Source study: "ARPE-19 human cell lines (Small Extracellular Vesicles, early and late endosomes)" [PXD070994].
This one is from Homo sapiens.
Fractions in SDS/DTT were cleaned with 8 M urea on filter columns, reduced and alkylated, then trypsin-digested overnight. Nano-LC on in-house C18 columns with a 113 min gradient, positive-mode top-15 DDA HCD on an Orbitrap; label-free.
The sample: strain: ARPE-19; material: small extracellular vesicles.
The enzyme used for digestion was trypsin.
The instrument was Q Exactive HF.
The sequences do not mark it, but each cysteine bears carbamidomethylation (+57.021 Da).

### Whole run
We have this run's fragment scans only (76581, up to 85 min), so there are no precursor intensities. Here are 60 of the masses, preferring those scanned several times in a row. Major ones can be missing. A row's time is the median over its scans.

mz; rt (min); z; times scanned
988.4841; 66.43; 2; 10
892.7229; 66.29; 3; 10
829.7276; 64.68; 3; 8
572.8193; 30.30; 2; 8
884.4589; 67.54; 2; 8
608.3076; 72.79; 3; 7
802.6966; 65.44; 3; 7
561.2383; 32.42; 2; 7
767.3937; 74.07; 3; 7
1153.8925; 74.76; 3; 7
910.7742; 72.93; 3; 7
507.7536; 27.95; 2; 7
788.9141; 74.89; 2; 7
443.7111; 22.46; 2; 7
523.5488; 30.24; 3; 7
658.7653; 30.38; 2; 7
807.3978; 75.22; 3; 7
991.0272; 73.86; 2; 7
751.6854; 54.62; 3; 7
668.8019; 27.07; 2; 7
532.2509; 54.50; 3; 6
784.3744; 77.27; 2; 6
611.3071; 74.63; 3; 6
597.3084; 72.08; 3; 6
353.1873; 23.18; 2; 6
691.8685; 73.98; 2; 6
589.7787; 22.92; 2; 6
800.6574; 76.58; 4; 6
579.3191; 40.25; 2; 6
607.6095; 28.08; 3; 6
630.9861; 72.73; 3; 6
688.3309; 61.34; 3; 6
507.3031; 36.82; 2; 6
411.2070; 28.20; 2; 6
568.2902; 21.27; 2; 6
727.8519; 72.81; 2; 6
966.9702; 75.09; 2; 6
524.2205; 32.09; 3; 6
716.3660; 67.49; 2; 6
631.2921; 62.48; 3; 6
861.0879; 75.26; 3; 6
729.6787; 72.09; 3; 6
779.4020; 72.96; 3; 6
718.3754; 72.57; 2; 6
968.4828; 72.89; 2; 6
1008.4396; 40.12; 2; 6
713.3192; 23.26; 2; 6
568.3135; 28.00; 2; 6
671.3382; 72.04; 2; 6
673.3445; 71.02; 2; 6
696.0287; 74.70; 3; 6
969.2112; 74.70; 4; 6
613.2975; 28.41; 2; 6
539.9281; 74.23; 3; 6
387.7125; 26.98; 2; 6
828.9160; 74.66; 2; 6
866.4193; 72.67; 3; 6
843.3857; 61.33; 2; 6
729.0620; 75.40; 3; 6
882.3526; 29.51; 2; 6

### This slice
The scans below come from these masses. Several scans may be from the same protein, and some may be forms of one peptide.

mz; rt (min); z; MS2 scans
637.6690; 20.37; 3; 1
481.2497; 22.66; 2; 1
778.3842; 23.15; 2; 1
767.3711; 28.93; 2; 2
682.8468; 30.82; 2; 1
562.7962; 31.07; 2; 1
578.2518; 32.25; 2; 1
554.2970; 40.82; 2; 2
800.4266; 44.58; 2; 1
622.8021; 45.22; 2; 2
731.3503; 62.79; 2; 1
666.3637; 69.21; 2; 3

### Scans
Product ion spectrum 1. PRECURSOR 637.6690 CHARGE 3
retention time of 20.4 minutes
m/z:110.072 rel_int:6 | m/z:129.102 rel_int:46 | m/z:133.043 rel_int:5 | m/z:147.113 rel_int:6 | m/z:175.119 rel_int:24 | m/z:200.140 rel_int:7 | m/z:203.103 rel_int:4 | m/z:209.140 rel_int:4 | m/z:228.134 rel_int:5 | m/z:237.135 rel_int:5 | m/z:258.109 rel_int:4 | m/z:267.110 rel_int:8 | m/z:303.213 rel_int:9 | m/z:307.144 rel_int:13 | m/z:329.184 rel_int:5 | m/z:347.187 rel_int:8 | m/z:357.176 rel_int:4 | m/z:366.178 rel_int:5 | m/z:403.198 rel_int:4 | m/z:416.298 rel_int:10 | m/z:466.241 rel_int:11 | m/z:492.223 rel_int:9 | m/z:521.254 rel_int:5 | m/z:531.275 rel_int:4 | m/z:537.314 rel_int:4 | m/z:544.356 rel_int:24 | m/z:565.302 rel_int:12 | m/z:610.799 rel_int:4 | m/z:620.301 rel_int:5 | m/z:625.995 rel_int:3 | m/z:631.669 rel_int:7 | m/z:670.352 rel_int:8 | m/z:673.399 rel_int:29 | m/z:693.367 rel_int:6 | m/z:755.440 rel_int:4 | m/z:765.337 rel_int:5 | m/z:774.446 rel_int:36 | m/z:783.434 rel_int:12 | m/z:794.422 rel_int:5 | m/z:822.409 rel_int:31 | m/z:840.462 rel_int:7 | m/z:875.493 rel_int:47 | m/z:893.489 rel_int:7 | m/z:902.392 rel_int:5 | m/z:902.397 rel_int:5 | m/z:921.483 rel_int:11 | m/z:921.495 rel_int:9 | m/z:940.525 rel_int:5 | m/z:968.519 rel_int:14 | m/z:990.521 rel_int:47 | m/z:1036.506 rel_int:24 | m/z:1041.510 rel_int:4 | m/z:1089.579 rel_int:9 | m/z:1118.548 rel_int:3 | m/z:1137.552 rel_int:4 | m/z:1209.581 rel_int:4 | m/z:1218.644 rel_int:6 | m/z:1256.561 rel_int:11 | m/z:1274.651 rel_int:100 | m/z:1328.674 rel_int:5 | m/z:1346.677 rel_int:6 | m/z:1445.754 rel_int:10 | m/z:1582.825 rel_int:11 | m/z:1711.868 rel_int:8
Interpreted peaks: 110.072 [H immonium] | 175.119 [y1] | 200.140 [b2] | 203.103 [int(TT)] | 209.140 [int(HV-CO)] | 228.134 [int(VQ)] | 237.135 [int(HV)] | 258.109 [int(QE)] | 267.110 [int(EH)] | 303.213 [y2] | 329.184 [b3] | 347.187 [b6(2+)] | 357.176 [int(VQE)] | 366.178 [int(EHV)] | 403.198 [b7-NH3(2+)] | 416.298 [y3] | 466.241 [b4] | 537.314 [a5] | 544.356 [y4] | 565.302 [b5] | 610.799 [b11-H2O(2+)] | 631.669 [parent-H2O(3+)] | 673.399 [y5] | 693.367 [b6] | 774.446 [y6] | 822.409 [b7] | 875.493 [y7] | 893.489 [a8] | 921.483 [b8] | 990.521 [y8] | 1036.506 [b9] | 1089.579 [y9] | 1137.552 [b10] | 1218.644 [y10] | 1328.674 [y11-H2O] | 1346.677 [y11] | 1445.754 [y12] | 1582.825 [y13] | 1711.868 [y14]
Putative peptide: AKEHVQEVDTTEQLKR
Est. probability: 98%
From: Myelin regulatory factor (MYRF, Q9Y2G1)

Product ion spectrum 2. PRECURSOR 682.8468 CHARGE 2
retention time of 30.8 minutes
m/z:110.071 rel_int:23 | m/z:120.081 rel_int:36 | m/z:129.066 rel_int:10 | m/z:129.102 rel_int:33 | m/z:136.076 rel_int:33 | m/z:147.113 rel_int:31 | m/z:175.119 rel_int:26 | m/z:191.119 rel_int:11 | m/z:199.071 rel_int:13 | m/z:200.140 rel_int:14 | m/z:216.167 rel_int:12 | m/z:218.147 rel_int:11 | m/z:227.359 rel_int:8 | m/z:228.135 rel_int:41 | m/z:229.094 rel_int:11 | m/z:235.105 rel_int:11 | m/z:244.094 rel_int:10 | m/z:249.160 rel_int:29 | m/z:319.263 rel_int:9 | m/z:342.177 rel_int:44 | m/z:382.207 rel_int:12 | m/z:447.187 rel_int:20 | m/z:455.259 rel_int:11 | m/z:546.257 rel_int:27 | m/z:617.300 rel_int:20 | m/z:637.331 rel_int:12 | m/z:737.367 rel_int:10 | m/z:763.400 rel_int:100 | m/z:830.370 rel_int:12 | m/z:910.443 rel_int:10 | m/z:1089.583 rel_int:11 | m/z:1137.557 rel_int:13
Interpreted peaks: 129.102 [y1-H2O] | 136.076 [Y immonium] | 147.113 [y1] | 200.140 [a2] | 218.147 [y2] | 228.135 [b2] | 229.094 [int(NN)] | 342.177 [b3] | 382.207 [y7(2+)] | 447.187 [int(PGYE)] | 455.259 [b4] | 546.257 [int(PGYEV)] | 617.300 [y11-H2O(2+)] | 763.400 [y7] | 910.443 [y8] | 1137.557 [y10]
Putative peptide: INNLM(ox)PGYEVAK
Est. probability: 99%
From: Ceramide glucosyltransferase (UGCG, Q16739)

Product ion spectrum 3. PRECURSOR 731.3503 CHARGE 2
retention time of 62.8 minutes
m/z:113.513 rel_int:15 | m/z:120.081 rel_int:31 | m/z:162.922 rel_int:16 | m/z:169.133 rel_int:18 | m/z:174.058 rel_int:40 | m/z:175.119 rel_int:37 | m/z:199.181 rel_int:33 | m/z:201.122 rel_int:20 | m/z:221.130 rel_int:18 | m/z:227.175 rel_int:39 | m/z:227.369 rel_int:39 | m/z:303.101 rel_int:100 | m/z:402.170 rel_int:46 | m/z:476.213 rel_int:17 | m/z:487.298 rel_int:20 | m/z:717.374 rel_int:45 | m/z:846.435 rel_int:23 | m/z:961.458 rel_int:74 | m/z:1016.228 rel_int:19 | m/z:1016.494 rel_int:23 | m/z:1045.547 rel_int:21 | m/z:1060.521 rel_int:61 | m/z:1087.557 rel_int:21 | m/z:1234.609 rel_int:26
Interpreted peaks: 174.058 [b1] | 175.119 [y1] | 303.101 [b2] | 402.170 [b3] | 487.298 [y4] | 846.435 [y7] | 961.458 [y8] | 1060.521 [y9]
Putative peptide: (ac)-MEVVDETEALQR
Est. probability: 99%
From: Myelin regulatory factor (MYRF, Q9Y2G1)

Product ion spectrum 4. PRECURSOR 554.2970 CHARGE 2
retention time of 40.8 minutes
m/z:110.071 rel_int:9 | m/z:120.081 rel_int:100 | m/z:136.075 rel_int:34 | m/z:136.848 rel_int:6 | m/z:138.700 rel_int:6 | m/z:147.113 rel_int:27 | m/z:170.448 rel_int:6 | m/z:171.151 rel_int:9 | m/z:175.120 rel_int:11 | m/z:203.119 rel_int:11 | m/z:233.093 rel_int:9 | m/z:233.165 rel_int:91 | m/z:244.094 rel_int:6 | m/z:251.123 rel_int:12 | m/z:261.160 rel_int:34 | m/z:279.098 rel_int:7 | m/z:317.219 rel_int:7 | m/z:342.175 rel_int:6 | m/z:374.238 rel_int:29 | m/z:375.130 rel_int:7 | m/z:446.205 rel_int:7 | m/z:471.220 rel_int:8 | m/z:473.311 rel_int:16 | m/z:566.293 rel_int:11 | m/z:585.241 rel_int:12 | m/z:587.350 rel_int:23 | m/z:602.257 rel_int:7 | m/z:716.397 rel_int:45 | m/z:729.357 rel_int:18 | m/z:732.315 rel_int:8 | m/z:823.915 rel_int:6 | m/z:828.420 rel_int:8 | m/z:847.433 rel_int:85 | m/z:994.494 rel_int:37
Interpreted peaks: 120.081 [F immonium] | 147.113 [y1] | 233.165 [a2] | 244.094 [int(EN)] | 261.160 [b2] | 317.219 [y3] | 342.175 [int(NVGA)] | 374.238 [y4] | 473.311 [y5] | 587.350 [y6] | 716.397 [y7] | 847.433 [y8] | 994.494 [y9]
Putative peptide: IFMENVGAVK
Est. probability: 99%
From: Myelin regulatory factor (MYRF, Q9Y2G1) (or a close relative)

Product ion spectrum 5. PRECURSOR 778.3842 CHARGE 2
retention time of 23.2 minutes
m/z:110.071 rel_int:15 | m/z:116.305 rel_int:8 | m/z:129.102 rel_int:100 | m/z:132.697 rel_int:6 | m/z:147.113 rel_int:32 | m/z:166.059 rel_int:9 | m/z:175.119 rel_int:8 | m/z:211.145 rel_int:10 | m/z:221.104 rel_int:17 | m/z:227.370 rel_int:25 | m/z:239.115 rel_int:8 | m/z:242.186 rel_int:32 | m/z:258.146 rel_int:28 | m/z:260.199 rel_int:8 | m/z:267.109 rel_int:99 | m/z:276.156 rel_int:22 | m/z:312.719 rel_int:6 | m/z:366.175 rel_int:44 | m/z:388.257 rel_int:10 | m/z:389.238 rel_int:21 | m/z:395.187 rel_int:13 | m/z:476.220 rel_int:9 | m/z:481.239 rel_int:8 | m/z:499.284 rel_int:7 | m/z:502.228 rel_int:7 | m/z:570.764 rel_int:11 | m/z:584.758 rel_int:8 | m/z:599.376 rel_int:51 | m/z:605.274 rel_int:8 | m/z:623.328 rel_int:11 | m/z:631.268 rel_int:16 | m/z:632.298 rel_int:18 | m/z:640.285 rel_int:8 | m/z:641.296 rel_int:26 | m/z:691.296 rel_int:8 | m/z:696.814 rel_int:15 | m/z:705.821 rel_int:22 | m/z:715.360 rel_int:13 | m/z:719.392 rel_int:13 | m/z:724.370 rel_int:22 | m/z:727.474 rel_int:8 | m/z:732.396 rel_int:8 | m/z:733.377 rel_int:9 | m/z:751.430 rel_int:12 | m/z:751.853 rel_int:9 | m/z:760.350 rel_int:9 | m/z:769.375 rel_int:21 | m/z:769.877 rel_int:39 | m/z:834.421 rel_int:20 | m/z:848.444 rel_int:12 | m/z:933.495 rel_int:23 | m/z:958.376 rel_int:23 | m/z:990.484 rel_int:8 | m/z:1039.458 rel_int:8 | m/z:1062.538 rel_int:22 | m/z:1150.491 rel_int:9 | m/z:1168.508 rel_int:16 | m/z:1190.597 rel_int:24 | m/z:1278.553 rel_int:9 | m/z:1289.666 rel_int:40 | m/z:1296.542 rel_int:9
Interpreted peaks: 110.071 [H immonium] | 129.102 [y1-H2O] | 147.113 [y1] | 239.115 [a2] | 242.186 [y2-H2O] | 260.199 [y2] | 267.109 [b2] | 366.175 [b3] | 388.257 [y3] | 476.220 [b4-H2O] | 499.284 [y4-H2O] | 584.758 [b10(2+)] | 605.274 [b5-H2O] | 640.285 [b11-NH3(2+)] | 696.814 [b12-NH3(2+)] | 719.392 [y6] | 769.375 [parent-H2O(2+)] | 769.877 [parent-NH3(2+)] | 834.421 [y7] | 933.495 [y8] | 1039.458 [b9] | 1062.538 [y9] | 1150.491 [b10-H2O] | 1168.508 [b10] | 1190.597 [y10] | 1278.553 [b11-H2O] | 1289.666 [y11]
Putative peptide: EHVQEVDTTEQLK
Est. probability: 99%
From: Myelin regulatory factor (MYRF, Q9Y2G1)

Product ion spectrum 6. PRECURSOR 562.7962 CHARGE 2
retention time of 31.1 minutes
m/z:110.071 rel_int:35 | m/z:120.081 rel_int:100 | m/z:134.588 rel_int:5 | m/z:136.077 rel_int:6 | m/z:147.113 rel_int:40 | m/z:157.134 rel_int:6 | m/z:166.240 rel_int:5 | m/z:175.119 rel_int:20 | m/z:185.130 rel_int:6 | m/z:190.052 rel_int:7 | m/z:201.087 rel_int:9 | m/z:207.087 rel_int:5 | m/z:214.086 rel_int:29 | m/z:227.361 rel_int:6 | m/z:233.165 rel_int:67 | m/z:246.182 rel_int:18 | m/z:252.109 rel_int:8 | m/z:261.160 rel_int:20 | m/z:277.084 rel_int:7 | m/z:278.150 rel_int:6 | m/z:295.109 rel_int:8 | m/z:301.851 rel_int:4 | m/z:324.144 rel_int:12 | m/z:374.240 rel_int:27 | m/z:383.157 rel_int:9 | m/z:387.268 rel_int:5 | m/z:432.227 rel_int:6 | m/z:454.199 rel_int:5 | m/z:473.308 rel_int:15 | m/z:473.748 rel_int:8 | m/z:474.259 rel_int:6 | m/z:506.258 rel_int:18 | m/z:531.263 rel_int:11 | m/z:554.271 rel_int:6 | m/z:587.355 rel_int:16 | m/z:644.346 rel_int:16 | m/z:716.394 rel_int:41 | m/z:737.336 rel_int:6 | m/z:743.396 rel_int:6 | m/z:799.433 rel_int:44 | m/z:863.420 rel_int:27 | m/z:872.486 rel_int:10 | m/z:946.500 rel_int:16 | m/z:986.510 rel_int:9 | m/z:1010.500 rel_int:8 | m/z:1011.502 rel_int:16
Interpreted peaks: 120.081 [F immonium] | 147.113 [y1] | 233.165 [a2] | 246.182 [y2] | 261.160 [b2] | 277.084 [int(M(ox)E)] | 374.240 [y4] | 473.308 [y5] | 587.355 [y6] | 716.394 [y7] | 799.433 [y8-CH4SO] | 946.500 [y9-CH4SO] | 1010.500 [y9] | 1011.502 [y9 M+1]
Putative peptide: IFM(ox)ENVGAVK picked at isotope +1
Est. probability: 99%
From: Myelin regulatory factor (MYRF, Q9Y2G1) (or a close relative)

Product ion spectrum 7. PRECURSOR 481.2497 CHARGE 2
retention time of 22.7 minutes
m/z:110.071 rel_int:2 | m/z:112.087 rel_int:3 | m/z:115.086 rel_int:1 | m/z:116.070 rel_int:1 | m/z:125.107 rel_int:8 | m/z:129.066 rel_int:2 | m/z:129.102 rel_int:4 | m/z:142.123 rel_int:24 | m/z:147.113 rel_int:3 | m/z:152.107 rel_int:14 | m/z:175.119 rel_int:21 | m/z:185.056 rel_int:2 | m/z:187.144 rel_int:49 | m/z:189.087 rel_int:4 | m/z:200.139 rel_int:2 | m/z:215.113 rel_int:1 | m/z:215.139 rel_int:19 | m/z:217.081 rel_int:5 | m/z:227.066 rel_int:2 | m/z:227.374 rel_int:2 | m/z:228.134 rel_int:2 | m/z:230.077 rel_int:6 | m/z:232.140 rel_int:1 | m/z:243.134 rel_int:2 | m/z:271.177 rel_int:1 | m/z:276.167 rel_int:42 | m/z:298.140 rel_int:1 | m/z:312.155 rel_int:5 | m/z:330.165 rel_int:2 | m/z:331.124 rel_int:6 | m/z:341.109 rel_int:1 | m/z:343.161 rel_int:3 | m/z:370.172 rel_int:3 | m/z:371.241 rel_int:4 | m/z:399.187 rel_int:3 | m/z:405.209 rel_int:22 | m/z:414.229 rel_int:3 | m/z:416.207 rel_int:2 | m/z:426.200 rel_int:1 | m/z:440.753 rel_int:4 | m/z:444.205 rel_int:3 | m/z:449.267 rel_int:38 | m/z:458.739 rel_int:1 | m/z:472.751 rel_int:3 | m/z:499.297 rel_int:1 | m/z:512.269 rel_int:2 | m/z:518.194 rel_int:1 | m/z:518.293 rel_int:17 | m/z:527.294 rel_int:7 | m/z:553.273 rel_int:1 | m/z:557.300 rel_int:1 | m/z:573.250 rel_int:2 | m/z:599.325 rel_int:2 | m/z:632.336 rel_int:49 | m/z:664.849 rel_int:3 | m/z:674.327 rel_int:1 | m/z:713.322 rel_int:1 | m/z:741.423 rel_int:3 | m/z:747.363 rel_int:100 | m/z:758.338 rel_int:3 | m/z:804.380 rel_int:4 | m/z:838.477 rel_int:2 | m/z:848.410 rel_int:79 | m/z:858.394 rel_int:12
Interpreted peaks: 112.087 [R-NH3 immonium] | 175.119 [y1] | 187.144 [a2] | 189.087 [int(TD-CO)] | 200.139 [int(NL-CO)] | 215.139 [b2] | 217.081 [int(TD)] | 228.134 [int(NL)] | 230.077 [int(DN)] | 243.134 [int(LE)] | 276.167 [y2] | 312.155 [b3-H2O] | 330.165 [b3] | 331.124 [int(TDN)] | 343.161 [int(DNL)] | 405.209 [y3] | 426.200 [b4-H2O] | 444.205 [b4] | 518.293 [y4] | 632.336 [y5] | 747.363 [y6] | 848.410 [y7]
Putative peptide: LTDNLETR
Est. probability: 99%
From: Myelin regulatory factor (MYRF, Q9Y2G1)

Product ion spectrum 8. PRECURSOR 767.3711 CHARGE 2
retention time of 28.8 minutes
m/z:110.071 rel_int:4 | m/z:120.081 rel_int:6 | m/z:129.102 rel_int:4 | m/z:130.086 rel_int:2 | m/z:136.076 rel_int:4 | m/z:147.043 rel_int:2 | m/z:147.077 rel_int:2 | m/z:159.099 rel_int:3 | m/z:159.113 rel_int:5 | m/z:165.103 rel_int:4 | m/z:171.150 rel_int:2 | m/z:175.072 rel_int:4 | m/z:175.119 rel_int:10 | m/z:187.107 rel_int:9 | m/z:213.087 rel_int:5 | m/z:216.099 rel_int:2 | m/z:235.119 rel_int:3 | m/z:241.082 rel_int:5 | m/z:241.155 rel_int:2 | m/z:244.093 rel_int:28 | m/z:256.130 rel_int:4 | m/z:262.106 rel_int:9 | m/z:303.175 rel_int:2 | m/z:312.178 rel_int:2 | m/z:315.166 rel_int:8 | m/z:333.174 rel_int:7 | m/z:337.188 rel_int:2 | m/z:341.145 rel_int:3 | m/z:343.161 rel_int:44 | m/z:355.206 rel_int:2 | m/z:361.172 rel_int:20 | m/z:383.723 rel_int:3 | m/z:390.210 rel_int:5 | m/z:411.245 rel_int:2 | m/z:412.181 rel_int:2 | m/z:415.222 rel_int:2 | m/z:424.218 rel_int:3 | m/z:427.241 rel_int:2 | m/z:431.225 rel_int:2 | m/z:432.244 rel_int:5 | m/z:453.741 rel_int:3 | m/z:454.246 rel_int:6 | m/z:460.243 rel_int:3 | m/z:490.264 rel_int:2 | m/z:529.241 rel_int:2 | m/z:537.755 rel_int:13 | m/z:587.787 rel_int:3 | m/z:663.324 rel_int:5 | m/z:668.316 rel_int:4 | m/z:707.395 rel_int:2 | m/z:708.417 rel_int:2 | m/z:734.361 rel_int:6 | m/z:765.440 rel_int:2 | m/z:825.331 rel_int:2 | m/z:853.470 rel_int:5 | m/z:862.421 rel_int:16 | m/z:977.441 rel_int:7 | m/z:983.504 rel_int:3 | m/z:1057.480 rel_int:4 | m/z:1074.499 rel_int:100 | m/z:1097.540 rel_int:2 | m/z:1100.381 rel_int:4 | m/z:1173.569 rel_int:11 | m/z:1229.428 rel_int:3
Interpreted peaks: 147.077 [a2] | 159.113 [int(SV-CO)] | 175.072 [b2] | 175.119 [y1] | 187.107 [int(SV)] | 213.087 [int(PD)] | 216.099 [int(SQ)] | 244.093 [b3-H2O] | 262.106 [b3] | 303.175 [y2] | 333.174 [a4] | 341.145 [int(PDQ)] | 343.161 [b4-H2O] | 361.172 [b4] | 390.210 [y3] | 412.181 [int(PDQA)] | 432.244 [a5] | 460.243 [b5] | 529.241 [y9-NH3(2+)] | 537.755 [y9(2+)] | 663.324 [y5] | 734.361 [y6] | 862.421 [y7] | 977.441 [y8] | 1057.480 [y9-NH3] | 1074.499 [y9] | 1173.569 [y10]
Putative peptide: SSSVVPDQACISQR
Est. probability: 99%
From: Myelin regulatory factor (MYRF, Q9Y2G1)

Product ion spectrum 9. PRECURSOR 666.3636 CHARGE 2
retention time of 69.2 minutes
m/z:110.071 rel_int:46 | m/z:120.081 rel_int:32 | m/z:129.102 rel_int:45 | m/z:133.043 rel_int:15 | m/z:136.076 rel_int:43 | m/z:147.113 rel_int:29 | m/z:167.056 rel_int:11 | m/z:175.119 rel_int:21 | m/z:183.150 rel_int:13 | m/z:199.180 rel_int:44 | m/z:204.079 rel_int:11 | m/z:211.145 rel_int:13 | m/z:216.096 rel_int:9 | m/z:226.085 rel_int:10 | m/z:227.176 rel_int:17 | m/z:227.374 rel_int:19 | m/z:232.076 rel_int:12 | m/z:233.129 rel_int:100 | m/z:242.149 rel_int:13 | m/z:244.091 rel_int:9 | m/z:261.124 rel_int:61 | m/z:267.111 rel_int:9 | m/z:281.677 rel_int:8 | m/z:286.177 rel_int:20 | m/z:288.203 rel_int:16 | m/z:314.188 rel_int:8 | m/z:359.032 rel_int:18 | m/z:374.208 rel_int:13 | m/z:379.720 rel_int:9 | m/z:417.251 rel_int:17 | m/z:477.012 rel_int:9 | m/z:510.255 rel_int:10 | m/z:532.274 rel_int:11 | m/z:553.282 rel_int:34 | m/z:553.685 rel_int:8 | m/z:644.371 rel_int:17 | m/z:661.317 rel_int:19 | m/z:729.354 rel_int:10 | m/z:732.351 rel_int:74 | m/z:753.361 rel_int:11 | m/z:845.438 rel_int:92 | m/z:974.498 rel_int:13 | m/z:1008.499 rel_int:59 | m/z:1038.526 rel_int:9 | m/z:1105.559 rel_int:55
Interpreted peaks: 136.076 [Y immonium] | 175.119 [y1] | 183.150 [int(LP-CO)] | 199.180 [a2] | 211.145 [int(LP)] | 227.176 [b2] | 233.129 [int(PY-CO)] | 261.124 [int(PY)] | 288.203 [y2] | 374.208 [int(LPY)] | 417.251 [y3] | 532.274 [y4] | 553.282 [y9(2+)] | 661.317 [y5] | 732.351 [y6] | 845.438 [y7] | 1008.499 [y8] | 1105.559 [y9]
Putative peptide: LLPYLAEDELR
Est. probability: 99%
From: Platelet glycoprotein Ib beta chain (GP1BB, P13224)

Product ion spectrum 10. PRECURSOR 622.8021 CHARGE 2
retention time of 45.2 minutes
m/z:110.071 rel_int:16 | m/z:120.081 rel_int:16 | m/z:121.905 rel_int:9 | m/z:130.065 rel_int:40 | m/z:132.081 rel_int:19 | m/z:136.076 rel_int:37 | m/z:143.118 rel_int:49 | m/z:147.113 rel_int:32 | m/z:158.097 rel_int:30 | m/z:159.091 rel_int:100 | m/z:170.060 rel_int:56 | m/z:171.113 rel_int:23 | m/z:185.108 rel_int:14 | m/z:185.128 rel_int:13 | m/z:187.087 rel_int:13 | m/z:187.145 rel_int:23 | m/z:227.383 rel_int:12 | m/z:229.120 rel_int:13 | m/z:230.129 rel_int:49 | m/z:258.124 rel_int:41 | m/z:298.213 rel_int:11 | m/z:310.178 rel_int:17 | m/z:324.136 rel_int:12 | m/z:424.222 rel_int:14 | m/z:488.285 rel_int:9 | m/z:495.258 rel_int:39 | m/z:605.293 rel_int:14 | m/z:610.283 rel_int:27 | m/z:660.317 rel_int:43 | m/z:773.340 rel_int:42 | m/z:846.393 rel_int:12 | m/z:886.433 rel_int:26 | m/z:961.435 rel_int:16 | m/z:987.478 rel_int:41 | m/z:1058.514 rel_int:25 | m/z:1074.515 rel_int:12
Interpreted peaks: 136.076 [Y immonium] | 147.113 [y1] | 159.091 [W immonium] | 230.129 [a2] | 258.124 [b2] | 310.178 [y2] | 424.222 [y3] | 495.258 [y4] | 610.283 [y5] | 773.340 [y6] | 886.433 [y7] | 987.478 [y8] | 1058.514 [y9]
Putative peptide: WATLYDANYK
Est. probability: 99%
From: Myelin regulatory factor (MYRF, Q9Y2G1)

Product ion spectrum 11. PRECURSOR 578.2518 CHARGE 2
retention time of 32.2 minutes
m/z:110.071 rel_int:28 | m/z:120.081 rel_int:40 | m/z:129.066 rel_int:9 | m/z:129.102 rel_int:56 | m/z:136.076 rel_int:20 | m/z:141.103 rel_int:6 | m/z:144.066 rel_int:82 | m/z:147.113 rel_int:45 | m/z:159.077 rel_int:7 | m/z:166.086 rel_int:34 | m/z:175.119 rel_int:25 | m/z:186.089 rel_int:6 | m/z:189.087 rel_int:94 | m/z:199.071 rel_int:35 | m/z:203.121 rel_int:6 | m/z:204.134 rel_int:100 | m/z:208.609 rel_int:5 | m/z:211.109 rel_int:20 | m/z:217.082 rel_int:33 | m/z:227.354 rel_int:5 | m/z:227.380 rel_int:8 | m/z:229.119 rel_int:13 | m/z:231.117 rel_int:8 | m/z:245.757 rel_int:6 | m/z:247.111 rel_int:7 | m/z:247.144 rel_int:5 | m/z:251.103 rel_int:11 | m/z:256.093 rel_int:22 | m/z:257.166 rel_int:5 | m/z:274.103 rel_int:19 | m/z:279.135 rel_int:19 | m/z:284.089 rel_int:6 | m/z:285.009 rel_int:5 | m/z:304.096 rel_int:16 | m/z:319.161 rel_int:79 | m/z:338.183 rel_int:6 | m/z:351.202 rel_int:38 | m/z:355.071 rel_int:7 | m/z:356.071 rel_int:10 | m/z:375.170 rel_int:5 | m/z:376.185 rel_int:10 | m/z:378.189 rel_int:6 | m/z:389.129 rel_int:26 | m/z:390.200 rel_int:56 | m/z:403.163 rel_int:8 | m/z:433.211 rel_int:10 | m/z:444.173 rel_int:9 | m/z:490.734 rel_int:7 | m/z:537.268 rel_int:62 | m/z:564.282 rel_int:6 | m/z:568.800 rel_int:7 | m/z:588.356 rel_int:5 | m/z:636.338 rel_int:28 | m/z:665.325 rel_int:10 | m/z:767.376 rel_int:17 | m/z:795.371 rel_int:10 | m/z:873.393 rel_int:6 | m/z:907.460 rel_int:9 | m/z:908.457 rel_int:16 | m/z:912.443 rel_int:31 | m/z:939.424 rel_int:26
Interpreted peaks: 120.081 [F immonium] | 129.102 [y1-H2O] | 147.113 [y1] | 159.077 [int(TG)] | 189.087 [a2] | 199.071 [b2-H2O] | 203.121 [int(MV-CO)] | 204.134 [y2] | 217.082 [b2] | 231.117 [int(MV)] | 247.144 [int(VF)] | 256.093 [b3-H2O] | 274.103 [b3] | 304.096 [int(GDM)] | 319.161 [y3] | 389.129 [b4] | 390.200 [y4] | 403.163 [int(GDMV)] | 433.211 [int(VFAN(deam))] | 537.268 [y5] | 636.338 [y6] | 767.376 [y7] | 939.424 [y9]
Putative peptide: DTGDMVFAN(deam)GK
Est. probability: 99%
From: Myelin regulatory factor (MYRF, Q9Y2G1)

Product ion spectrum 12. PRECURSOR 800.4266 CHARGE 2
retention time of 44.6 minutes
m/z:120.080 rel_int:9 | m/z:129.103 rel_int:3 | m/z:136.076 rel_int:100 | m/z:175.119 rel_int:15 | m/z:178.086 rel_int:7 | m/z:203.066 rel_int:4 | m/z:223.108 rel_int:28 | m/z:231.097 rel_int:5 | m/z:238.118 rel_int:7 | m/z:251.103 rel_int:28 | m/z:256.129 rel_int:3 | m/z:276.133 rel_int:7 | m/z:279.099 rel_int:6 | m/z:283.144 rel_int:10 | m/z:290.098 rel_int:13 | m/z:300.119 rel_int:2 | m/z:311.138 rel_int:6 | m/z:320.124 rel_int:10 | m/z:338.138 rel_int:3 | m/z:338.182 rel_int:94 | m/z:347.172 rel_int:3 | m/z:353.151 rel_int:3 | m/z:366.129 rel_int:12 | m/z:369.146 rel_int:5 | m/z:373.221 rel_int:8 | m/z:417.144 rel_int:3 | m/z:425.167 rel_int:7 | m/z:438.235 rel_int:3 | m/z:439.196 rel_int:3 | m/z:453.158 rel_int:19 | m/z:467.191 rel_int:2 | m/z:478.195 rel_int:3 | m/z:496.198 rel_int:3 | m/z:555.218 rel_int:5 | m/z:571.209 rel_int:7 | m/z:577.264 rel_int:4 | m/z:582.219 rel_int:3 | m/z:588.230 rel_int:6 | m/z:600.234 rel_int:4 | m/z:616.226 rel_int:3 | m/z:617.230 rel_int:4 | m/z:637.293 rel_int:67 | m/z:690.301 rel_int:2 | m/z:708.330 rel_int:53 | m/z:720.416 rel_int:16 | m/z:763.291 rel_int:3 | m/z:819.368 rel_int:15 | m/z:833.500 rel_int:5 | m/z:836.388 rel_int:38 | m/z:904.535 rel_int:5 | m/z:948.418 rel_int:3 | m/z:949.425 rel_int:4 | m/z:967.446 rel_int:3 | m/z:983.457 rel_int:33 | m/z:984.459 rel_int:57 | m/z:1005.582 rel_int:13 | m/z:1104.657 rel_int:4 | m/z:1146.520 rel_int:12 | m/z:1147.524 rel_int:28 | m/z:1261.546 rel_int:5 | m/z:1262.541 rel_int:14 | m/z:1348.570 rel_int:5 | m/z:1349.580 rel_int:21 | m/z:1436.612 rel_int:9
Interpreted peaks: 175.119 [y1] | 320.124 [b3-H2O] | 338.138 [b3] | 373.221 [y3] | 478.195 [b5-H2O] | 496.198 [b5] | 577.264 [b6-H2O] | 720.416 [y6] | 833.500 [y7] | 904.535 [y8] | 1005.582 [y9] | 1104.657 [y10]
Putative peptide: (pyro)-QEPGTVTALPLHPTR
Est. probability: 90%
From: Myelin regulatory factor (MYRF, Q9Y2G1)
Apparently also in the isolation window: YSSDYFQAPSDYR [z=2] - 251.103 [b2] | 338.182 [y2] | 453.158 [b4] | 616.226 [b5] | 637.293 [y5] | 708.330 [y6] | 763.291 [b6] | 836.388 [y7] | 983.457 [y8] | 1146.520 [y9] | 1261.546 [y10]

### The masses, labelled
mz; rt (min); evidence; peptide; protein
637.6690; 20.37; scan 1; AKEHVQEVDTTEQLKR; MYRF
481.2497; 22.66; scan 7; LTDNLETR; MYRF
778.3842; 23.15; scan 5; EHVQEVDTTEQLK; MYRF
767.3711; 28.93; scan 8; SSSVVPDQACISQR; MYRF
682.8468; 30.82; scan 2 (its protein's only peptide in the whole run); INNLM(ox)PGYEVAK; UGCG (rests on one peptide)
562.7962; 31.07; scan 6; IFM(ox)ENVGAVK picked at isotope +1; MYRF (or a close relative)
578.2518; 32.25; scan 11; DTGDMVFAN(deam)GK; MYRF
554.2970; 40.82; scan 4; IFMENVGAVK; MYRF (or a close relative)
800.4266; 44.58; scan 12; (pyro)-QEPGTVTALPLHPTR; MYRF
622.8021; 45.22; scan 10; WATLYDANYK; MYRF
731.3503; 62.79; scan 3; (ac)-MEVVDETEALQR; MYRF
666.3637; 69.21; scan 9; LLPYLAEDELR; GP1BB

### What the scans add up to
- Scans 1, 3, 4, 5, 6, 7, 8, 10, 11 and 12: 9 peptides of Myelin regulatory factor (MYRF, Q9Y2G1). These scans cover residues 1-12, 277-291, 361-370, 591-606, 651-661, 674-683, 688-695 and 750-763 of its 1151 residues. 1 of the peptides could also come from a close relative.